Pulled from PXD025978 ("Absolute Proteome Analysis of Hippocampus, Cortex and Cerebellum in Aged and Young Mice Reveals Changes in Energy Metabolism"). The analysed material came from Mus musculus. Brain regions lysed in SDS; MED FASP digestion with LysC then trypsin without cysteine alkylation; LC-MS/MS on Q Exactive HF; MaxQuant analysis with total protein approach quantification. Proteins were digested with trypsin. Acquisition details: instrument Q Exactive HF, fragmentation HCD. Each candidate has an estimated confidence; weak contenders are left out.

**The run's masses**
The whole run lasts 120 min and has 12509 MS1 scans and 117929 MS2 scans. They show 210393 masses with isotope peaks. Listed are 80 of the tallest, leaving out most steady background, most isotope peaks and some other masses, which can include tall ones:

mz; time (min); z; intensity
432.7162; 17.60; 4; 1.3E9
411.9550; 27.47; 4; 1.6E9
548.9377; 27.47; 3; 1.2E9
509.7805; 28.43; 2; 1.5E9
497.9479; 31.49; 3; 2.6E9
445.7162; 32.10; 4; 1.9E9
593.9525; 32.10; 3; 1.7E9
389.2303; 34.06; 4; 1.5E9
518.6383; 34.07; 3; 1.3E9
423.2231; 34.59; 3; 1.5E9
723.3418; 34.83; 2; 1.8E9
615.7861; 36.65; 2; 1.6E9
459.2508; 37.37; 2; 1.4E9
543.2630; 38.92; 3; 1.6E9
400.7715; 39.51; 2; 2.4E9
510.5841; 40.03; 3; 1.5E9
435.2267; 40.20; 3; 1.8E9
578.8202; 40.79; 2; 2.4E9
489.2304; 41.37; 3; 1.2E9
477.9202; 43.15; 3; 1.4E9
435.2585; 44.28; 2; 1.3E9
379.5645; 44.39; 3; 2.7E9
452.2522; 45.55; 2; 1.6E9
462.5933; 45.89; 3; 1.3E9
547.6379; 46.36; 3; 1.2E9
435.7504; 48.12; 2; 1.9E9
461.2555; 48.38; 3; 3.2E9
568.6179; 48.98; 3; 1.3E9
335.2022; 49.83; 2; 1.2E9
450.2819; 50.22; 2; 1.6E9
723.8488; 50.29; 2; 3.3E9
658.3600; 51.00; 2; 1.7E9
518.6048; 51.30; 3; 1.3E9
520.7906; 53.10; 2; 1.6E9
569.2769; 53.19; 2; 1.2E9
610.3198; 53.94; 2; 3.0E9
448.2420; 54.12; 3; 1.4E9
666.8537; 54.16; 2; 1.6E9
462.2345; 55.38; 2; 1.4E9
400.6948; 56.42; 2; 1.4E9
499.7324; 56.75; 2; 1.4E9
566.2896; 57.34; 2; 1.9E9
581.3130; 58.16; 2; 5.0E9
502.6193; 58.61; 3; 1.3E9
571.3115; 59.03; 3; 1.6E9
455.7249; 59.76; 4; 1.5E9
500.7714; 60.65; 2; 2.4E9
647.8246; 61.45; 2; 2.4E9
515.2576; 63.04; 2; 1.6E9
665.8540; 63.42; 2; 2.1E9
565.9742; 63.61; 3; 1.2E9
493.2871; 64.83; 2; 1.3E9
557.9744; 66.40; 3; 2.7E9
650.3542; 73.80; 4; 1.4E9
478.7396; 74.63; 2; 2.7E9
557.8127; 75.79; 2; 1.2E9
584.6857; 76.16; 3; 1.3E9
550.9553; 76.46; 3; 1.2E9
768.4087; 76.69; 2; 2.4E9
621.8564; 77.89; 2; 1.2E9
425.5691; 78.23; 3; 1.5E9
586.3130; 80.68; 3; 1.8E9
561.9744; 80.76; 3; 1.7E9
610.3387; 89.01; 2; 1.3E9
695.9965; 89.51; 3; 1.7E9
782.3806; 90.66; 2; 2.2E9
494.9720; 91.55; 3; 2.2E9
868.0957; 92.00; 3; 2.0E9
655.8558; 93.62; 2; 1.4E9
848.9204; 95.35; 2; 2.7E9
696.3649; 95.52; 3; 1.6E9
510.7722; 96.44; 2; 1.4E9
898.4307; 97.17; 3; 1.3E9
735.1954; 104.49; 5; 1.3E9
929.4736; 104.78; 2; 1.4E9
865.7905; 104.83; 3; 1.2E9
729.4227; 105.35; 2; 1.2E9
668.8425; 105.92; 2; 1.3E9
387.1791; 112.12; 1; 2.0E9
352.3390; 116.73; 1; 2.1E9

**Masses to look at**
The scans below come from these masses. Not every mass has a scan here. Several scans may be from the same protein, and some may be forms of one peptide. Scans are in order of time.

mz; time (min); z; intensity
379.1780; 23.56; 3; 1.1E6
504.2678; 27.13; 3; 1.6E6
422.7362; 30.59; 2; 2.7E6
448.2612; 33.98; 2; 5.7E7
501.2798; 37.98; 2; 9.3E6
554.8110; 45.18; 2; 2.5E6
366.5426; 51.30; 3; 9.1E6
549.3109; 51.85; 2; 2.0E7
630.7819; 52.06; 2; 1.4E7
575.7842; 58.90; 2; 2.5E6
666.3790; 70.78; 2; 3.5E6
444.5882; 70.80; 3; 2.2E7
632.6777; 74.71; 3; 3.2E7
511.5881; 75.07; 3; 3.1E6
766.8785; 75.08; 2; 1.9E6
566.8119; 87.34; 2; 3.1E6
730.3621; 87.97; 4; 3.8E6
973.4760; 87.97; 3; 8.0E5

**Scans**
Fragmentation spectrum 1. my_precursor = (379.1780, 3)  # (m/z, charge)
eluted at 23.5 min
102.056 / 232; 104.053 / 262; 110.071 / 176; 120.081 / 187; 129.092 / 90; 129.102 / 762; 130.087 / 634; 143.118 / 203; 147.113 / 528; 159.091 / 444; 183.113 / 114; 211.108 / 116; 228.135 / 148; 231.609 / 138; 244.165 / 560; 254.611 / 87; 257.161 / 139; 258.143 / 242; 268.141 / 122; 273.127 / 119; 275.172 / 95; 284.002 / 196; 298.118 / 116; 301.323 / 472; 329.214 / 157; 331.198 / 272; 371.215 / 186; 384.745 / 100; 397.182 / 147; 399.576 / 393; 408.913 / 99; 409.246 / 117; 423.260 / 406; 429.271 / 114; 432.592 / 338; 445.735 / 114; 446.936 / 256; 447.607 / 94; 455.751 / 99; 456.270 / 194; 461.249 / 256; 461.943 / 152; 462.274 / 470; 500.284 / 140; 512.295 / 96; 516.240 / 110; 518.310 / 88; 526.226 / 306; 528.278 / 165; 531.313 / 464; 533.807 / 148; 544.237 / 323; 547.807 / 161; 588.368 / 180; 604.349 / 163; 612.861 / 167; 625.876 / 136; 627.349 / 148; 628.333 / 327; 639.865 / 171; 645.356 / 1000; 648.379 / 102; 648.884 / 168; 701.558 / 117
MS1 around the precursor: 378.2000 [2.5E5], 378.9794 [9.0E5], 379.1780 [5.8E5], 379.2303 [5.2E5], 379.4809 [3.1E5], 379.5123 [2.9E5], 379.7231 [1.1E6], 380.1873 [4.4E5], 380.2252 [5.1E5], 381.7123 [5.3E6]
Peak identities: a1 = 102.06; imm M = 104.05; y1-H2O = 129.10; y1-NH3 = 130.09; y1 = 147.11; imm W = 159.09; y2-H2O = 257.16; y2-NH3 = 258.14; b2-H2O = 268.14; y2 = 275.17; b3-H2O = 397.18; y3 = 461.25; a4 = 516.24; b4-H2O = 526.23; b4 = 544.24
Potential peptides:
- EREEMWQK [99%]

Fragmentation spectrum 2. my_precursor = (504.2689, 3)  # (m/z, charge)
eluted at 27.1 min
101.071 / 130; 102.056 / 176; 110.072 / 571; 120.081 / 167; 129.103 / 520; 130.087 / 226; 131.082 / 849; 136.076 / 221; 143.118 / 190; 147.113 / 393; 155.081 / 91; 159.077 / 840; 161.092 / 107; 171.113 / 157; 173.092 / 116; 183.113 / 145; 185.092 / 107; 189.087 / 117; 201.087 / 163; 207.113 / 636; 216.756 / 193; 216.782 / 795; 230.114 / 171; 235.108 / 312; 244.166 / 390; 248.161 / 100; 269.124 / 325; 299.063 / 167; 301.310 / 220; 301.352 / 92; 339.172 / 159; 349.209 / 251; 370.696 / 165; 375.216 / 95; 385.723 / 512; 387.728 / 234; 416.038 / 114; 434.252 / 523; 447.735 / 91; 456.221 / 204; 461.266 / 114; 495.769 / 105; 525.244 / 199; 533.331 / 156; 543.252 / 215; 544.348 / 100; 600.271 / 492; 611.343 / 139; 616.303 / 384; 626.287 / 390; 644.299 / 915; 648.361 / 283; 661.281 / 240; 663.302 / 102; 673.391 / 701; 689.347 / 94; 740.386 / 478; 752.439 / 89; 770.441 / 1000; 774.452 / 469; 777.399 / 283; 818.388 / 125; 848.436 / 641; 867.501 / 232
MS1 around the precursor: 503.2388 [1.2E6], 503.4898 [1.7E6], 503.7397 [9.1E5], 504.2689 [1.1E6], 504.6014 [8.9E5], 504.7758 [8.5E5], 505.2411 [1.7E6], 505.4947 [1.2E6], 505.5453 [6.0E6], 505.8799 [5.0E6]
Peak identities: imm Q = 101.07; y1-H2O = 129.10; y1-NH3 = 130.09; y1 = 147.11; y7++ = 385.72; y8++ = 434.25; b4 = 456.22; b5-H2O = 525.24; b5 = 543.25; a6 = 616.30; b6-H2O = 626.29; b6 = 644.30; y6 = 673.39; y7-H2O = 752.44; y7 = 770.44; y8 = 867.50
Potential peptides:
- RPSN(+0.98)STPPPTQLSK [85%]

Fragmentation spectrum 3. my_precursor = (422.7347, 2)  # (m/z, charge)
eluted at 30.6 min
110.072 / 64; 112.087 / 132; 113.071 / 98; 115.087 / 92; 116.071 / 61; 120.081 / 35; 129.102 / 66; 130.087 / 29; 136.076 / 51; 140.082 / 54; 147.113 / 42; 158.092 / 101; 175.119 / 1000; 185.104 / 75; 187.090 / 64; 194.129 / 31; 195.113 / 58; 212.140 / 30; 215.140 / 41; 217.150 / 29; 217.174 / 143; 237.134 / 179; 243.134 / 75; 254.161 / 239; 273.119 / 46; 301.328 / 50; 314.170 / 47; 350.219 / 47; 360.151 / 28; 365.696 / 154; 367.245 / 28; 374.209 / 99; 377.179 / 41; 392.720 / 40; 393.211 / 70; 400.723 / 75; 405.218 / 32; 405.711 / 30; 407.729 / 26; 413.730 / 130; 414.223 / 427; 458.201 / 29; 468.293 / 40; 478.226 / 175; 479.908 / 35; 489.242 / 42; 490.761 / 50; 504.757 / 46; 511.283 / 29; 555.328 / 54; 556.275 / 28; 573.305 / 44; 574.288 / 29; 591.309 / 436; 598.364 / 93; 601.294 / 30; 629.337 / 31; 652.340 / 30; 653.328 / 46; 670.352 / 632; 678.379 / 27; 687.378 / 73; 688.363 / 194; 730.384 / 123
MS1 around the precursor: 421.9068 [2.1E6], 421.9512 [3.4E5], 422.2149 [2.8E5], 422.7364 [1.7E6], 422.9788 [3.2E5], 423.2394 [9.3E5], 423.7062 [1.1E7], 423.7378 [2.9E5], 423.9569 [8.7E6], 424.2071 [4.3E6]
Peak identities: imm R-NH3 = 112.09; y1-NH3 = 158.09; y1 = 175.12; internal IT = 215.14; b2-NH3 = 237.13; b2 = 254.16; y2-NH3 = 273.12; b3-NH3 = 350.22; y3-NH3 = 360.15; y6-NH3++ = 365.70; b3 = 367.25; y6++ = 374.21; y3 = 377.18; precursor-H2O++ = 413.73; precursor-NH3++ = 414.22; b4 = 468.29; y4 = 478.23; b5 = 555.33; y5-H2O = 573.31; y5-NH3 = 574.29; y5 = 591.31; b6-H2O = 652.34; b6-NH3 = 653.33; b6 = 670.35; y6-NH3 = 730.38
Potential peptides:
- PRITSDR [99%]

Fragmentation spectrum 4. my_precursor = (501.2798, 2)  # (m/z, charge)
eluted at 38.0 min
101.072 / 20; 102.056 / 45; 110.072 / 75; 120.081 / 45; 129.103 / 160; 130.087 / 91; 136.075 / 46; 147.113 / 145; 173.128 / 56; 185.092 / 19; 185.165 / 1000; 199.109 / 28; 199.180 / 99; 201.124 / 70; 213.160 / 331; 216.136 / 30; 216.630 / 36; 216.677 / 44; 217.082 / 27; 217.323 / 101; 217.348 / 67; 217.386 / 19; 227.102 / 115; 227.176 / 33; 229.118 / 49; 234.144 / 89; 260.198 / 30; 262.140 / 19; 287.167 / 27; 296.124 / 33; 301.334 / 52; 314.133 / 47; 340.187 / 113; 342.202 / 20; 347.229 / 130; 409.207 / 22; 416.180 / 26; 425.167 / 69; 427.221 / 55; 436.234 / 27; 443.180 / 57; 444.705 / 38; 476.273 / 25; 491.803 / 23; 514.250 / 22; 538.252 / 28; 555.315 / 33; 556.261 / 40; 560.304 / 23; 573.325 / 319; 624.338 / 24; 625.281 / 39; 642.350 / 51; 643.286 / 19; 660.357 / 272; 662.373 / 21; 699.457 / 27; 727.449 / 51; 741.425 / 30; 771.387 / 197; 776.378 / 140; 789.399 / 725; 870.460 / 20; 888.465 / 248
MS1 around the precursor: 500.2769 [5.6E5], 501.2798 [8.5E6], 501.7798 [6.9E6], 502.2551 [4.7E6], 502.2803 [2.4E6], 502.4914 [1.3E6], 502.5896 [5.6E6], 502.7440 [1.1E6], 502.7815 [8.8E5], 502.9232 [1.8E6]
Peak identities: imm E = 102.06; y1-H2O = 129.10; y1-NH3 = 130.09; y1 = 147.11; internal LS-CO = 173.13; internal SP = 185.09; a2 = 185.17; internal PE-CO = 199.11; internal LS = 201.12; b2 = 213.16; y2-H2O = 216.14; internal ES = 217.08; internal PE = 227.10; internal VE = 229.12; y2 = 234.14; y5++ = 287.17; internal ESP-H2O = 296.12; internal ESP = 314.13; internal PEL = 340.19; b3 = 342.20; y3 = 347.23; internal SPEL = 427.22; internal ESPE = 443.18; y4 = 476.27; y5-H2O = 555.32; y5 = 573.33; y6-H2O = 642.35; y6 = 660.36; y7-H2O = 771.39; y7 = 789.40; y8-H2O = 870.46; y8 = 888.47
Potential peptides:
- IVESPELSK [99%]

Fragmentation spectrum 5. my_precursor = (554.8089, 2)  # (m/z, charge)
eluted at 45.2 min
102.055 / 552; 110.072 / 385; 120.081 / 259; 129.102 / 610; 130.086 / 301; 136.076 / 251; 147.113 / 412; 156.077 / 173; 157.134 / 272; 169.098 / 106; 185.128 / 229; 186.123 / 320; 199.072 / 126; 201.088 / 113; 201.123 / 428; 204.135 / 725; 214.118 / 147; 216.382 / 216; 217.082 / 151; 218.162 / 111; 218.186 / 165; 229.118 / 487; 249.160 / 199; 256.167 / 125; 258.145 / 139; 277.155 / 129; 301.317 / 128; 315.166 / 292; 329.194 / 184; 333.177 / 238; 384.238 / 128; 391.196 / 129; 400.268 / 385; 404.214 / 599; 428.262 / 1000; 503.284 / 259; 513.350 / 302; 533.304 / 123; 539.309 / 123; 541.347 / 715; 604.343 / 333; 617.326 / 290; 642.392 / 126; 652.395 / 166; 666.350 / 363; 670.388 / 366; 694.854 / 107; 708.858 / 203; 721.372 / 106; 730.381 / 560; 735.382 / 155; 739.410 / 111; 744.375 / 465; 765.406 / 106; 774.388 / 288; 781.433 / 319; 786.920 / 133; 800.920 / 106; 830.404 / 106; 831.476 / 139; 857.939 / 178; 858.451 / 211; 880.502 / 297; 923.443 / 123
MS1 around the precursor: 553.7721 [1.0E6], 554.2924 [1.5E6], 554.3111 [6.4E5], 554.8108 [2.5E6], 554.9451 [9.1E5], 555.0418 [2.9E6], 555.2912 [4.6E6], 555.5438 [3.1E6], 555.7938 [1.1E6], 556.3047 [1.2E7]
Peak identities: imm E = 102.06; imm H = 110.07; y1 = 156.08; a2 = 201.12; b2 = 229.12; y4 = 539.31; y5 = 652.40; b6-H2O = 666.35; y6 = 781.43; y7 = 880.50
Potential peptides:
- VEVEINRLH [80%]

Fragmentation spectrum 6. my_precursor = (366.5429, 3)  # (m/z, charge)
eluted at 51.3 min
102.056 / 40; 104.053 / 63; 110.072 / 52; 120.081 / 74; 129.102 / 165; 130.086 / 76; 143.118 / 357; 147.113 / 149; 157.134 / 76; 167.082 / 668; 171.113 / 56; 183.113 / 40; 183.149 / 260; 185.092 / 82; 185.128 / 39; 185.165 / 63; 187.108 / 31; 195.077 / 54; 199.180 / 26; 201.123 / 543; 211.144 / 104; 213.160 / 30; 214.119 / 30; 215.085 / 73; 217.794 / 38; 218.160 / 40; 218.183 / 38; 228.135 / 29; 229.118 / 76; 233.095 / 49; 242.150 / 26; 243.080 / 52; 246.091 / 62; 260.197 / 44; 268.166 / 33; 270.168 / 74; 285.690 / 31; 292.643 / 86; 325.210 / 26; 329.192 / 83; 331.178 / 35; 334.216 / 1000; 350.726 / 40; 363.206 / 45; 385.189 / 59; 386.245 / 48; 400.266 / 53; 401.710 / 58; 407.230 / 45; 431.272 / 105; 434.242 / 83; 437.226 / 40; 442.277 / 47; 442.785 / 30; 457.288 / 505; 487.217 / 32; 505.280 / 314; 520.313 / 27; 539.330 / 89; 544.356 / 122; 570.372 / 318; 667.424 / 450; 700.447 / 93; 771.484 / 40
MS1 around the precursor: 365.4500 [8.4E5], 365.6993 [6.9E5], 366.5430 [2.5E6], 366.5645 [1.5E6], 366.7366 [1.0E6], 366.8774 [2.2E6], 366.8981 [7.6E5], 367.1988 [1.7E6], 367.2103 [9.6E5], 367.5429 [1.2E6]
Peak identities: a1 = 102.06; imm M = 104.05; y1-H2O = 129.10; y1-NH3 = 130.09; y1 = 147.11; a2 = 233.10; b2-H2O = 243.08; internal GIP = 268.17; y5++ = 285.69; y6++ = 334.22; y3 = 400.27; y4 = 457.29; y5 = 570.37; y6 = 667.42
Potential peptides:
- EMGIPLGPRK [99%]

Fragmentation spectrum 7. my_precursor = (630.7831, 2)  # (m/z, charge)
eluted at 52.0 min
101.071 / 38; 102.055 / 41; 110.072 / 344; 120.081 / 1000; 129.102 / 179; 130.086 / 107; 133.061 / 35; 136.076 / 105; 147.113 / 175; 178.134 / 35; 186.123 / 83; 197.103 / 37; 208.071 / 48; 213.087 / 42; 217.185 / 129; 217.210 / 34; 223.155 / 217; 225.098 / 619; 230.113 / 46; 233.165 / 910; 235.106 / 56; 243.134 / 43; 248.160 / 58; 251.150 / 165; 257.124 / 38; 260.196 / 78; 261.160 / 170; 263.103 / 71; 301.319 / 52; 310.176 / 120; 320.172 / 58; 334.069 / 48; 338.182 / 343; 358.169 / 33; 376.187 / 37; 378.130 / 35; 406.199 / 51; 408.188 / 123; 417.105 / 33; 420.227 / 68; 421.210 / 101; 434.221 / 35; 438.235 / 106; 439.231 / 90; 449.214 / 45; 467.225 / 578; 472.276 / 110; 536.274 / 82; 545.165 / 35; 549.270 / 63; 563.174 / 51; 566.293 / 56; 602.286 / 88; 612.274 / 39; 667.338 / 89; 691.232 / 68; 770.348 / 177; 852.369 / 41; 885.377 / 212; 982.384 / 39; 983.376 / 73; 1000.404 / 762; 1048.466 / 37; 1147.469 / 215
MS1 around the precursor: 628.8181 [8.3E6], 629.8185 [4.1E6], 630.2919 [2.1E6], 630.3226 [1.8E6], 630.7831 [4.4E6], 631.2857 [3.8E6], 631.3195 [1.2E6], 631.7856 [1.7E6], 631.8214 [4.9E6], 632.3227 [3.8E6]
Peak identities: imm Q = 101.07; imm F = 120.08; y1-H2O = 129.10; y1-NH3 = 130.09; imm Y = 136.08; y1 = 147.11; internal TQ = 230.11; a2 = 233.17; internal FD-CO = 235.11; internal QQ = 257.12; b2 = 261.16; internal FD = 263.10; y2 = 310.18; internal DDC = 334.07; internal TQQ = 358.17; b3 = 376.19; internal FDD = 378.13; y3-H2O = 420.23; y3-NH3 = 421.21; y3 = 438.24; y4-NH3 = 549.27; y4 = 566.29; y5 = 667.34; y6 = 770.35; y7 = 885.38; y8-NH3 = 983.38; y8 = 1000.40; y9 = 1147.47
Potential peptides:
- LFDDCTQQYK [99%]

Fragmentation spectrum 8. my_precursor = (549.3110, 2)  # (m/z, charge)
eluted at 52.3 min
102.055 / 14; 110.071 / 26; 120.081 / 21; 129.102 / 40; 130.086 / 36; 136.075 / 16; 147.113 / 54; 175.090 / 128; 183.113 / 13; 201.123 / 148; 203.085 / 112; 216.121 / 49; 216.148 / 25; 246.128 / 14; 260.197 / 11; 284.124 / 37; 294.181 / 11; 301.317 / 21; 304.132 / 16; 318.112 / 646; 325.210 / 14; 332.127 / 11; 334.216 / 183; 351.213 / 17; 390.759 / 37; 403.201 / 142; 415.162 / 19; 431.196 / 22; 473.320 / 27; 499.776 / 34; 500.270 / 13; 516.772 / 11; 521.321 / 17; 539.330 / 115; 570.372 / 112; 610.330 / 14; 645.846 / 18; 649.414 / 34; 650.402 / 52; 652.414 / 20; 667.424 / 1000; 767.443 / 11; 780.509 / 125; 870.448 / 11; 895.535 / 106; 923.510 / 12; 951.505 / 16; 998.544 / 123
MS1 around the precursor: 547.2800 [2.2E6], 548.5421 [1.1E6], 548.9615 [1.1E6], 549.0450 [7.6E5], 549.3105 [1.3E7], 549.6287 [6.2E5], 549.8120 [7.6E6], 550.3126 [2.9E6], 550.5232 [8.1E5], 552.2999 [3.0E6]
Same neutral mass as scan 6, in a different charge state. Recurring here: that scan's y1, y5, y6 and y6++.
Peak identities: a1 = 102.06; y1-H2O = 129.10; y1-NH3 = 130.09; y1 = 147.11; b3 = 318.11; y6++ = 334.22; y7++ = 390.76; a4 = 403.20; b4 = 431.20; internal PLGPR = 521.32; y5 = 570.37; y6-NH3 = 650.40; y6 = 667.42; y7 = 780.51; a9 = 923.51; b9 = 951.51
Potential peptides:
- EMGIPLGPRK [90%]

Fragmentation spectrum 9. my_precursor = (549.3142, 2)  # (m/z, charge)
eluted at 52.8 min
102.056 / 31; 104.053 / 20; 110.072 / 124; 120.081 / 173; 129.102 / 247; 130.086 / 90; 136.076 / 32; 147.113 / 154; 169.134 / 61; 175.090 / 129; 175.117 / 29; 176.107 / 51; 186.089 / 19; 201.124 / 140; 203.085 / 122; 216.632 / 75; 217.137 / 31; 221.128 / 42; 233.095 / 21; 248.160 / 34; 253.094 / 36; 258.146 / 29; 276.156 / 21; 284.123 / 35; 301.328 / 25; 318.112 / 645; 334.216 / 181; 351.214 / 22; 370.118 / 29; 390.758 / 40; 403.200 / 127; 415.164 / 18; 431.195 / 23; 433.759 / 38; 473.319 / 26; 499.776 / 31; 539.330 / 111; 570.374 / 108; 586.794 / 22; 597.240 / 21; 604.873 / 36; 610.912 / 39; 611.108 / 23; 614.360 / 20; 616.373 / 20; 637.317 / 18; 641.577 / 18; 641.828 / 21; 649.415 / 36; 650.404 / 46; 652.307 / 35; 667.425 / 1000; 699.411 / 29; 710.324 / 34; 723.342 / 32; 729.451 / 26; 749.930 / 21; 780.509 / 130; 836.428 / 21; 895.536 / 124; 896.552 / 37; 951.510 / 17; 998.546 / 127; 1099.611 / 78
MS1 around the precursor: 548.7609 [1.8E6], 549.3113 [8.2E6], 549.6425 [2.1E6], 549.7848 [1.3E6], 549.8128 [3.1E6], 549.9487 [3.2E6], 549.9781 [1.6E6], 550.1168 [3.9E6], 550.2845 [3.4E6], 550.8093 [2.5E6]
The same precursor as scan 8. The peaks in common include scan 8's b4, b9, y1, y5, y6, y6++, y7 and y7++.
Peak identities: a1 = 102.06; imm M = 104.05; y1-H2O = 129.10; y1-NH3 = 130.09; y1 = 147.11; a2 = 233.10; b3 = 318.11; y6++ = 334.22; y7++ = 390.76; a4 = 403.20; b4 = 431.20; y5 = 570.37; y6-NH3 = 650.40; y6 = 667.43; y7 = 780.51; b9 = 951.51
Potential peptides:
- EMGIPLGPRK [75%]

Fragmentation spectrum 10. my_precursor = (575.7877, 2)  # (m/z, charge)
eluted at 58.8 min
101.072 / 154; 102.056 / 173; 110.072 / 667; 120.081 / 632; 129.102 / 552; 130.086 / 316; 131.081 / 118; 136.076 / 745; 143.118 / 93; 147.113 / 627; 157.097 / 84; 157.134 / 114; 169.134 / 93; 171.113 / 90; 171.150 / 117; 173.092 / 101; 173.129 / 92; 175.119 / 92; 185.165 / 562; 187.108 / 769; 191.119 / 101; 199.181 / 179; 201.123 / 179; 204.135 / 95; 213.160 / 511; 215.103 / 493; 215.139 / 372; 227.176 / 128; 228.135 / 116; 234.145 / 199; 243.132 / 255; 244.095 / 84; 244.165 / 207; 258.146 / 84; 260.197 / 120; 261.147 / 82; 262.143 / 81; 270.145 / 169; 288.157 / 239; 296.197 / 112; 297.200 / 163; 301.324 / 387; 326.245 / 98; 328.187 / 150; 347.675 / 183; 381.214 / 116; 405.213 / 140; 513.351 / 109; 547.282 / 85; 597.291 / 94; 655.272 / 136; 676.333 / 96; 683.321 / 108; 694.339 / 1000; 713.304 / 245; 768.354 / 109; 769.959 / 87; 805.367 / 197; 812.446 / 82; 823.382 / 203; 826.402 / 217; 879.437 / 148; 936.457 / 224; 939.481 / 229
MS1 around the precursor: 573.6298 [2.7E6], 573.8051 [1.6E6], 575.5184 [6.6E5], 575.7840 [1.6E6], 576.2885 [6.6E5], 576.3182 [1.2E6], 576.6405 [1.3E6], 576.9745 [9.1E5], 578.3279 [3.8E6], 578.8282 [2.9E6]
Peak identities: imm E = 102.06; imm F = 120.08; y1-H2O = 129.10; y1-NH3 = 130.09; y1 = 147.11; a2 = 187.11; b2 = 215.10; y2 = 234.15; b3 = 328.19; y6++ = 347.68; y3 = 381.21; y5 = 597.29; y6-H2O = 676.33; y6 = 694.34; y7-H2O = 805.37; y7 = 823.38
Potential peptides:
- DVIEPSEFSK [99%]

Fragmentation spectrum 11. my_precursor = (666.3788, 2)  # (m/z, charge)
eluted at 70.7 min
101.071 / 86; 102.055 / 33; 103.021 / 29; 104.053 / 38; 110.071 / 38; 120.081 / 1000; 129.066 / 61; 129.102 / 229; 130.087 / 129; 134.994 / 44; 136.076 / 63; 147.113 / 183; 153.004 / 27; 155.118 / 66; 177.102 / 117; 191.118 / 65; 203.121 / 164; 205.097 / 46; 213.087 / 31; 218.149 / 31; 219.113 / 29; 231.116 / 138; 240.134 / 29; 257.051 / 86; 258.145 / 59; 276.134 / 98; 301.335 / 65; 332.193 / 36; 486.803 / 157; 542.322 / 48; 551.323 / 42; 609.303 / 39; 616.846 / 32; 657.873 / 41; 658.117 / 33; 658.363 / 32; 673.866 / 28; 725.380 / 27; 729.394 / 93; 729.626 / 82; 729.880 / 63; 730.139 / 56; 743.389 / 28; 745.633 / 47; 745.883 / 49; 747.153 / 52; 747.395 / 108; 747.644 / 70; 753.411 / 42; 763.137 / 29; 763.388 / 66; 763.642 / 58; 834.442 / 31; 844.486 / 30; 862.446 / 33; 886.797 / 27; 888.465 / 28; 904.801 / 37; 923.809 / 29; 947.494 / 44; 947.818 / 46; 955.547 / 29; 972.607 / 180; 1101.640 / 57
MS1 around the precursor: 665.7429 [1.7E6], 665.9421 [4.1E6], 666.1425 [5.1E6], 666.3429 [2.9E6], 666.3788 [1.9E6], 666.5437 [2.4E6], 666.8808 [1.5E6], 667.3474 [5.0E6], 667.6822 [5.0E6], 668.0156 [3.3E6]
Peak identities: imm Q = 101.07; imm E = 102.06; imm M = 104.05; imm F = 120.08; y1-H2O = 129.10; y1-NH3 = 130.09; y1 = 147.11; a2 = 203.12; y2 = 218.15; b2 = 231.12; y8++ = 486.80; y9-H2O++ = 542.32; y9++ = 551.32; y10++ = 616.85; y9 = 1101.64
Potential peptides:
- VMEPLFRQLAK [99%]

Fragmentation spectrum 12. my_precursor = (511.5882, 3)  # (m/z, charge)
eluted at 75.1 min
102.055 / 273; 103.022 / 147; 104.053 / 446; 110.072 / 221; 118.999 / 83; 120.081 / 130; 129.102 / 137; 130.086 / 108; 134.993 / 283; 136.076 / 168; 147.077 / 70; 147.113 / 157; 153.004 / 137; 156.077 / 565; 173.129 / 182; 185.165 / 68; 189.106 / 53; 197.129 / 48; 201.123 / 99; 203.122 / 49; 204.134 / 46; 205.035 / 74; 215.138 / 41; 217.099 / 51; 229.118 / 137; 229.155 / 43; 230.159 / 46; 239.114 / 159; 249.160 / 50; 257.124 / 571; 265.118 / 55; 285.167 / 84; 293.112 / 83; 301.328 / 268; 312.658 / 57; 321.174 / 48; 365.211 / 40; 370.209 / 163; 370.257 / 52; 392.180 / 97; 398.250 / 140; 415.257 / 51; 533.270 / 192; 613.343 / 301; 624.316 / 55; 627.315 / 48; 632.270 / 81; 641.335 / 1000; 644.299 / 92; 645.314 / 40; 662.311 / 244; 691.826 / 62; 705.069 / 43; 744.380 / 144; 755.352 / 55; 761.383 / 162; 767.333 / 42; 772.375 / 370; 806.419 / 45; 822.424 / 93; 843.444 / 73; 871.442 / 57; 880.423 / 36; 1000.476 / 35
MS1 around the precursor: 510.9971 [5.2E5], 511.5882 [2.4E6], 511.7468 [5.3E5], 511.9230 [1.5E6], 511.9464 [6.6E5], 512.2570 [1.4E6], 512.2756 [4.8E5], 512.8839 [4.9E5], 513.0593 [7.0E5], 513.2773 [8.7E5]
Peak identities: imm E = 102.06; imm M = 104.05; imm H = 110.07; imm Y = 136.08; y1 = 156.08; internal IT-H2O = 197.13; internal VE-CO = 201.12; internal IT = 215.14; internal VE = 229.12; y2-H2O = 239.11; y2 = 257.12; internal EY-CO = 265.12; b3 = 285.17; internal EY = 293.11; b6-NH3++ = 312.66; b6++ = 321.17; y3 = 370.21; a4 = 370.26; internal VEY = 392.18; b4 = 398.25; y4 = 533.27; a6 = 613.34; b6-NH3 = 624.32; b6 = 641.34; y5-H2O = 644.30; y5 = 662.31; a7 = 744.38; b7-NH3 = 755.35; y6 = 761.38; b7 = 772.38; a8 = 843.44; b8 = 871.44; b9 = 1000.48
Potential peptides:
- RAGLNEMVEYITH [99%]

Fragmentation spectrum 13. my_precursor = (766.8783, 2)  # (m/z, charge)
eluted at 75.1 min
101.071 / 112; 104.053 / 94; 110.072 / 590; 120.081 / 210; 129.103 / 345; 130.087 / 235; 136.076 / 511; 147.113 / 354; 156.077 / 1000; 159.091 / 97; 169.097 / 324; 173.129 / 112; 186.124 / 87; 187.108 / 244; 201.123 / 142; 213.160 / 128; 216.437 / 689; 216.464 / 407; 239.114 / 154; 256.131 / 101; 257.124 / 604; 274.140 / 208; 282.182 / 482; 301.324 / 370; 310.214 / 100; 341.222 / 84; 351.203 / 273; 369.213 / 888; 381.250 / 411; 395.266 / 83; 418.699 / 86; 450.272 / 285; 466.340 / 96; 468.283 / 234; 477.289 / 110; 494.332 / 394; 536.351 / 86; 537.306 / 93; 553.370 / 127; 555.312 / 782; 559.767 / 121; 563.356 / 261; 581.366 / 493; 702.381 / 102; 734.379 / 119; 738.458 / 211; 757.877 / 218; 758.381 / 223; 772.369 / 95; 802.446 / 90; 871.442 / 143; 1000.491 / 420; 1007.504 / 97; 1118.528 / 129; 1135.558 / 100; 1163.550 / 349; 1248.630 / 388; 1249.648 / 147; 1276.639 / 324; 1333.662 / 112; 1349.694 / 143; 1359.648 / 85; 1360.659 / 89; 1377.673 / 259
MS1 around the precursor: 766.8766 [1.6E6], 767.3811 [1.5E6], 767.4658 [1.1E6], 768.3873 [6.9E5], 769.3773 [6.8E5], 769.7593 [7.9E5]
The same neutral mass as scan 12, at another charge and at about the same time. Shared peaks include that scan's b7, b8, b9, y1 and y2.
Peak identities: imm M = 104.05; imm H = 110.07; imm Y = 136.08; y1 = 156.08; y2-H2O = 239.11; y2 = 257.12; precursor-H2O++ = 757.88; precursor-NH3++ = 758.38; b7 = 772.37; b8 = 871.44; b9 = 1000.49; a10 = 1135.56; b10 = 1163.55; b11 = 1276.64; a12 = 1349.69; b12-H2O = 1359.65; b12-NH3 = 1360.66; b12 = 1377.67
Potential peptides:
- RAGLNEMVEYITH [99%]

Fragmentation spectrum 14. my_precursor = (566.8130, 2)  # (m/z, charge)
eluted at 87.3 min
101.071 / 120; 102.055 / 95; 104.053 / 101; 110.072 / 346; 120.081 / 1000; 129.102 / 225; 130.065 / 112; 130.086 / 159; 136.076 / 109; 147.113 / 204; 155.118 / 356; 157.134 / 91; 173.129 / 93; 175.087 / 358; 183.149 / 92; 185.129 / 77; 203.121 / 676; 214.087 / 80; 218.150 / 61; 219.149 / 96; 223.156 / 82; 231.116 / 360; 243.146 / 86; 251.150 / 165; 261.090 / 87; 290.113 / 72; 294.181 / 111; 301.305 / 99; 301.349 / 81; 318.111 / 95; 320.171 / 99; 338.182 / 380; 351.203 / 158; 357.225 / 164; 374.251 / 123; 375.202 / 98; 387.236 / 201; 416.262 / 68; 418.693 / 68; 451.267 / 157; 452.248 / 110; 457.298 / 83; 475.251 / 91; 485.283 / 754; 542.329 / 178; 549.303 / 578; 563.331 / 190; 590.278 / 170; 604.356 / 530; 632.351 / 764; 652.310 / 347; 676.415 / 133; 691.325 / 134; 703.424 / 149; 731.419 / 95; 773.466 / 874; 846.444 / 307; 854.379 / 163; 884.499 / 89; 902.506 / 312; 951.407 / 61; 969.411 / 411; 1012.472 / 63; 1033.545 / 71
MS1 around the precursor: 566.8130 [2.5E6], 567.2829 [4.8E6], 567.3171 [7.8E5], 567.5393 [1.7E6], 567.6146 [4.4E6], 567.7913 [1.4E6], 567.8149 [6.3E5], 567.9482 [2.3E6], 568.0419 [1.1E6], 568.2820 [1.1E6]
Compared with scan 11, the neutral mass is about 199.13 Da lighter. Recurring here: that scan's b2. Moved by the same mass, divided by the ion's charge: scan 11's y8++ to 387.24 (y6++ here), y9 to 902.51 (y7 here).
Peak identities: imm Q = 101.07; imm E = 102.06; imm M = 104.05; imm F = 120.08; a2 = 203.12; b2 = 231.12; y6++ = 387.24; y3 = 416.26; y4 = 563.33; y5 = 676.42; y6 = 773.47; y7-H2O = 884.50; y7 = 902.51; y8 = 1033.55
Potential peptides:
- VMEPLFRQL [99%]

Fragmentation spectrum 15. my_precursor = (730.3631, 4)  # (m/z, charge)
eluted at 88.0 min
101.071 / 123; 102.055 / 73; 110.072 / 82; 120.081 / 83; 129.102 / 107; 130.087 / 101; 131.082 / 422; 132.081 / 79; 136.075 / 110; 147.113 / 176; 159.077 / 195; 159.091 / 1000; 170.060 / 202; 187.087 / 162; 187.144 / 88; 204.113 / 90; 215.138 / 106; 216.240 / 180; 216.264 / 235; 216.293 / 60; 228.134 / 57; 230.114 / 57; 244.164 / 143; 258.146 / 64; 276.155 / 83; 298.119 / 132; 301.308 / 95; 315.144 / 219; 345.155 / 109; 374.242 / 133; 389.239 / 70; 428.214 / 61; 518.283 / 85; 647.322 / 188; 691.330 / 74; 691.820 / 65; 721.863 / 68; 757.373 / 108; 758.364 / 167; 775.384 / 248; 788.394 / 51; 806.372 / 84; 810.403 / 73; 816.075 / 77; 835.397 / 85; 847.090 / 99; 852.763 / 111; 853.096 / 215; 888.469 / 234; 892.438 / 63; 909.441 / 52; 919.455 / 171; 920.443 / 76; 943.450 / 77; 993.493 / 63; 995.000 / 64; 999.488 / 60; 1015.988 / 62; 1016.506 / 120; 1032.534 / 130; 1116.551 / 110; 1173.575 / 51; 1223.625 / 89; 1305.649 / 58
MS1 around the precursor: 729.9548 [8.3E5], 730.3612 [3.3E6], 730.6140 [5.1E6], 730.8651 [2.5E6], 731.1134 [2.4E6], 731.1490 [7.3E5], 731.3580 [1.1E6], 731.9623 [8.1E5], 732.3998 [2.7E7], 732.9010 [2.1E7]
Peak identities: imm Q = 101.07; imm E = 102.06; imm H = 110.07; imm F = 120.08; y1-H2O = 129.10; y1-NH3 = 130.09; a2 = 131.08; y1 = 147.11; b2 = 159.08; imm W = 159.09; internal TL-CO = 187.14; internal TL = 215.14; internal LN = 228.13; internal QT = 230.11; y2-H2O = 258.15; y2 = 276.16; internal WQ = 315.14; b3 = 345.16; y3 = 389.24; y4 = 518.28; y5 = 647.32; y6-H2O = 757.37; y6-NH3 = 758.36; y6 = 775.38; y21+++ = 816.08; y7 = 888.47; b16-H2O++ = 892.44; b17-NH3++ = 943.45; y17++ = 995.00; y8-NH3 = 999.49; b18++ = 1015.99; y19++ = 1116.55; y21++ = 1223.63; y11 = 1305.65
Potential peptides:
- SAWQTLNEFARAHTSTTQLQEELEK [99%]
Probable co-eluting peptide: AENLLLDADMNIK (2+, m/z 730.38): y3 = 374.24; b4 = 428.21; y7 = 806.37; y8 = 919.46; y9 = 1032.53

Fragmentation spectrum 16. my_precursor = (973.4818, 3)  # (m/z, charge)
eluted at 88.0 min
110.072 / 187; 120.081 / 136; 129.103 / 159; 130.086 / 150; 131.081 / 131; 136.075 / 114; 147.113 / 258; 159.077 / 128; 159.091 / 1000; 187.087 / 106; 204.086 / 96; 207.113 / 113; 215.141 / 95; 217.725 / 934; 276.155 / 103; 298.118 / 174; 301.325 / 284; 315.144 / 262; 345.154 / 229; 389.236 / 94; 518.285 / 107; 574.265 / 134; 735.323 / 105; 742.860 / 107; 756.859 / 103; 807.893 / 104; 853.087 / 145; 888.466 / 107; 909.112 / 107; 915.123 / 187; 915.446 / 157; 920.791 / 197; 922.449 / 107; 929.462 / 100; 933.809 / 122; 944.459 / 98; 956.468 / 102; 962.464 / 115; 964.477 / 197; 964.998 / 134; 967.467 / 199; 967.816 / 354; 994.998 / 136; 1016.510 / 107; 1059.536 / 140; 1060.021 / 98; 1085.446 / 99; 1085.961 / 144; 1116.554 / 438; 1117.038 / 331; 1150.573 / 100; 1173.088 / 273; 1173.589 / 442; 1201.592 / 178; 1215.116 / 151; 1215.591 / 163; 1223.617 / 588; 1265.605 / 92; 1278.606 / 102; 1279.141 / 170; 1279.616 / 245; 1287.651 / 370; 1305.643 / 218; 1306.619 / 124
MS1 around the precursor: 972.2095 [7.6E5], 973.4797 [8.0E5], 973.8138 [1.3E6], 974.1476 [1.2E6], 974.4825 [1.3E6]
The same neutral mass as scan 15, in a different charge state and at about the same time. The peaks in common include scan 15's y2, y3, y4, y7, y11, y17++, y19++ and y21++.
Peak identities: imm H = 110.07; imm F = 120.08; y1-H2O = 129.10; y1-NH3 = 130.09; a2 = 131.08; y1 = 147.11; b2 = 159.08; imm W = 159.09; internal TL = 215.14; y2 = 276.16; internal WQ = 315.14; b3 = 345.15; y3 = 389.24; y4 = 518.29; b5 = 574.27; b13++ = 756.86; y14++ = 807.89; y7 = 888.47; y23+++ = 920.79; precursor-H2O+++ = 967.47; precursor-NH3+++ = 967.82; y17++ = 995.00; y8 = 1016.51; y18++ = 1059.54; y19++ = 1116.55; y20++ = 1173.09; y20++ iso1 = 1173.59; y10-NH3 = 1201.59; y21-NH3++ = 1215.12; y21++ = 1223.62; b22++ = 1265.61; y22-NH3++ = 1279.14; y22++ = 1287.65; y11 = 1305.64
Potential peptides:
- SAWQTLNEFARAHTSTTQLQEELEK [99%]

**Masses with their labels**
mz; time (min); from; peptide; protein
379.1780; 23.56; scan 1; EREEMWQK; Ppp2r5d
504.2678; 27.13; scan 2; RPSN(+0.98)STPPPTQLSK; Ppp2r5d
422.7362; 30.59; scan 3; PRITSDR; Dpysl2 (or a close relative)
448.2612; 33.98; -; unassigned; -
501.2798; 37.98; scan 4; IVESPELSK; a variant or close relative of Sec23ip
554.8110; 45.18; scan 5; VEVEINRLH (uncertain); Sec23ip, if the peptide is right
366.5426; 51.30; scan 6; EMGIPLGPRK; Sec23ip (or a close relative)
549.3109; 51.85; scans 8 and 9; EMGIPLGPRK; Sec23ip (or a close relative)
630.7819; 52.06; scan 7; LFDDCTQQYK; Ppp2r5d
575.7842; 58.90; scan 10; DVIEPSEFSK; Ppp2r5d
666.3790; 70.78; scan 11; VMEPLFRQLAK; Ppp2r5d
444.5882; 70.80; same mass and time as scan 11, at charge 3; VMEPLFRQLAK; Ppp2r5d
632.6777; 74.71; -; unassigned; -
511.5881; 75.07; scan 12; RAGLNEMVEYITH; Ppp2r5d
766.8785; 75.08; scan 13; RAGLNEMVEYITH; Ppp2r5d
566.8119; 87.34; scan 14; VMEPLFRQL; Ppp2r5d
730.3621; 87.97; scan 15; SAWQTLNEFARAHTSTTQLQEELEK; Sec23ip
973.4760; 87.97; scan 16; SAWQTLNEFARAHTSTTQLQEELEK; Sec23ip

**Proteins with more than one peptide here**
- Scans 1, 2, 7, 10, 11, 12, 13 and 14: 7 peptides of Serine/threonine-protein phosphatase 2A 56 kDa regulatory subunit (Ppp2r5d, Q7TNL5). These scans cover residues 51-64, 139-151, 382-402, 473-482 and 494-501 of its 595 residues.
- Scans 4, 6, 8, 15 and 16: 3 peptides of SEC23-interacting protein (Sec23ip, Q6NZC7) or of its close relatives. Scans 5 and 9 may belong here too.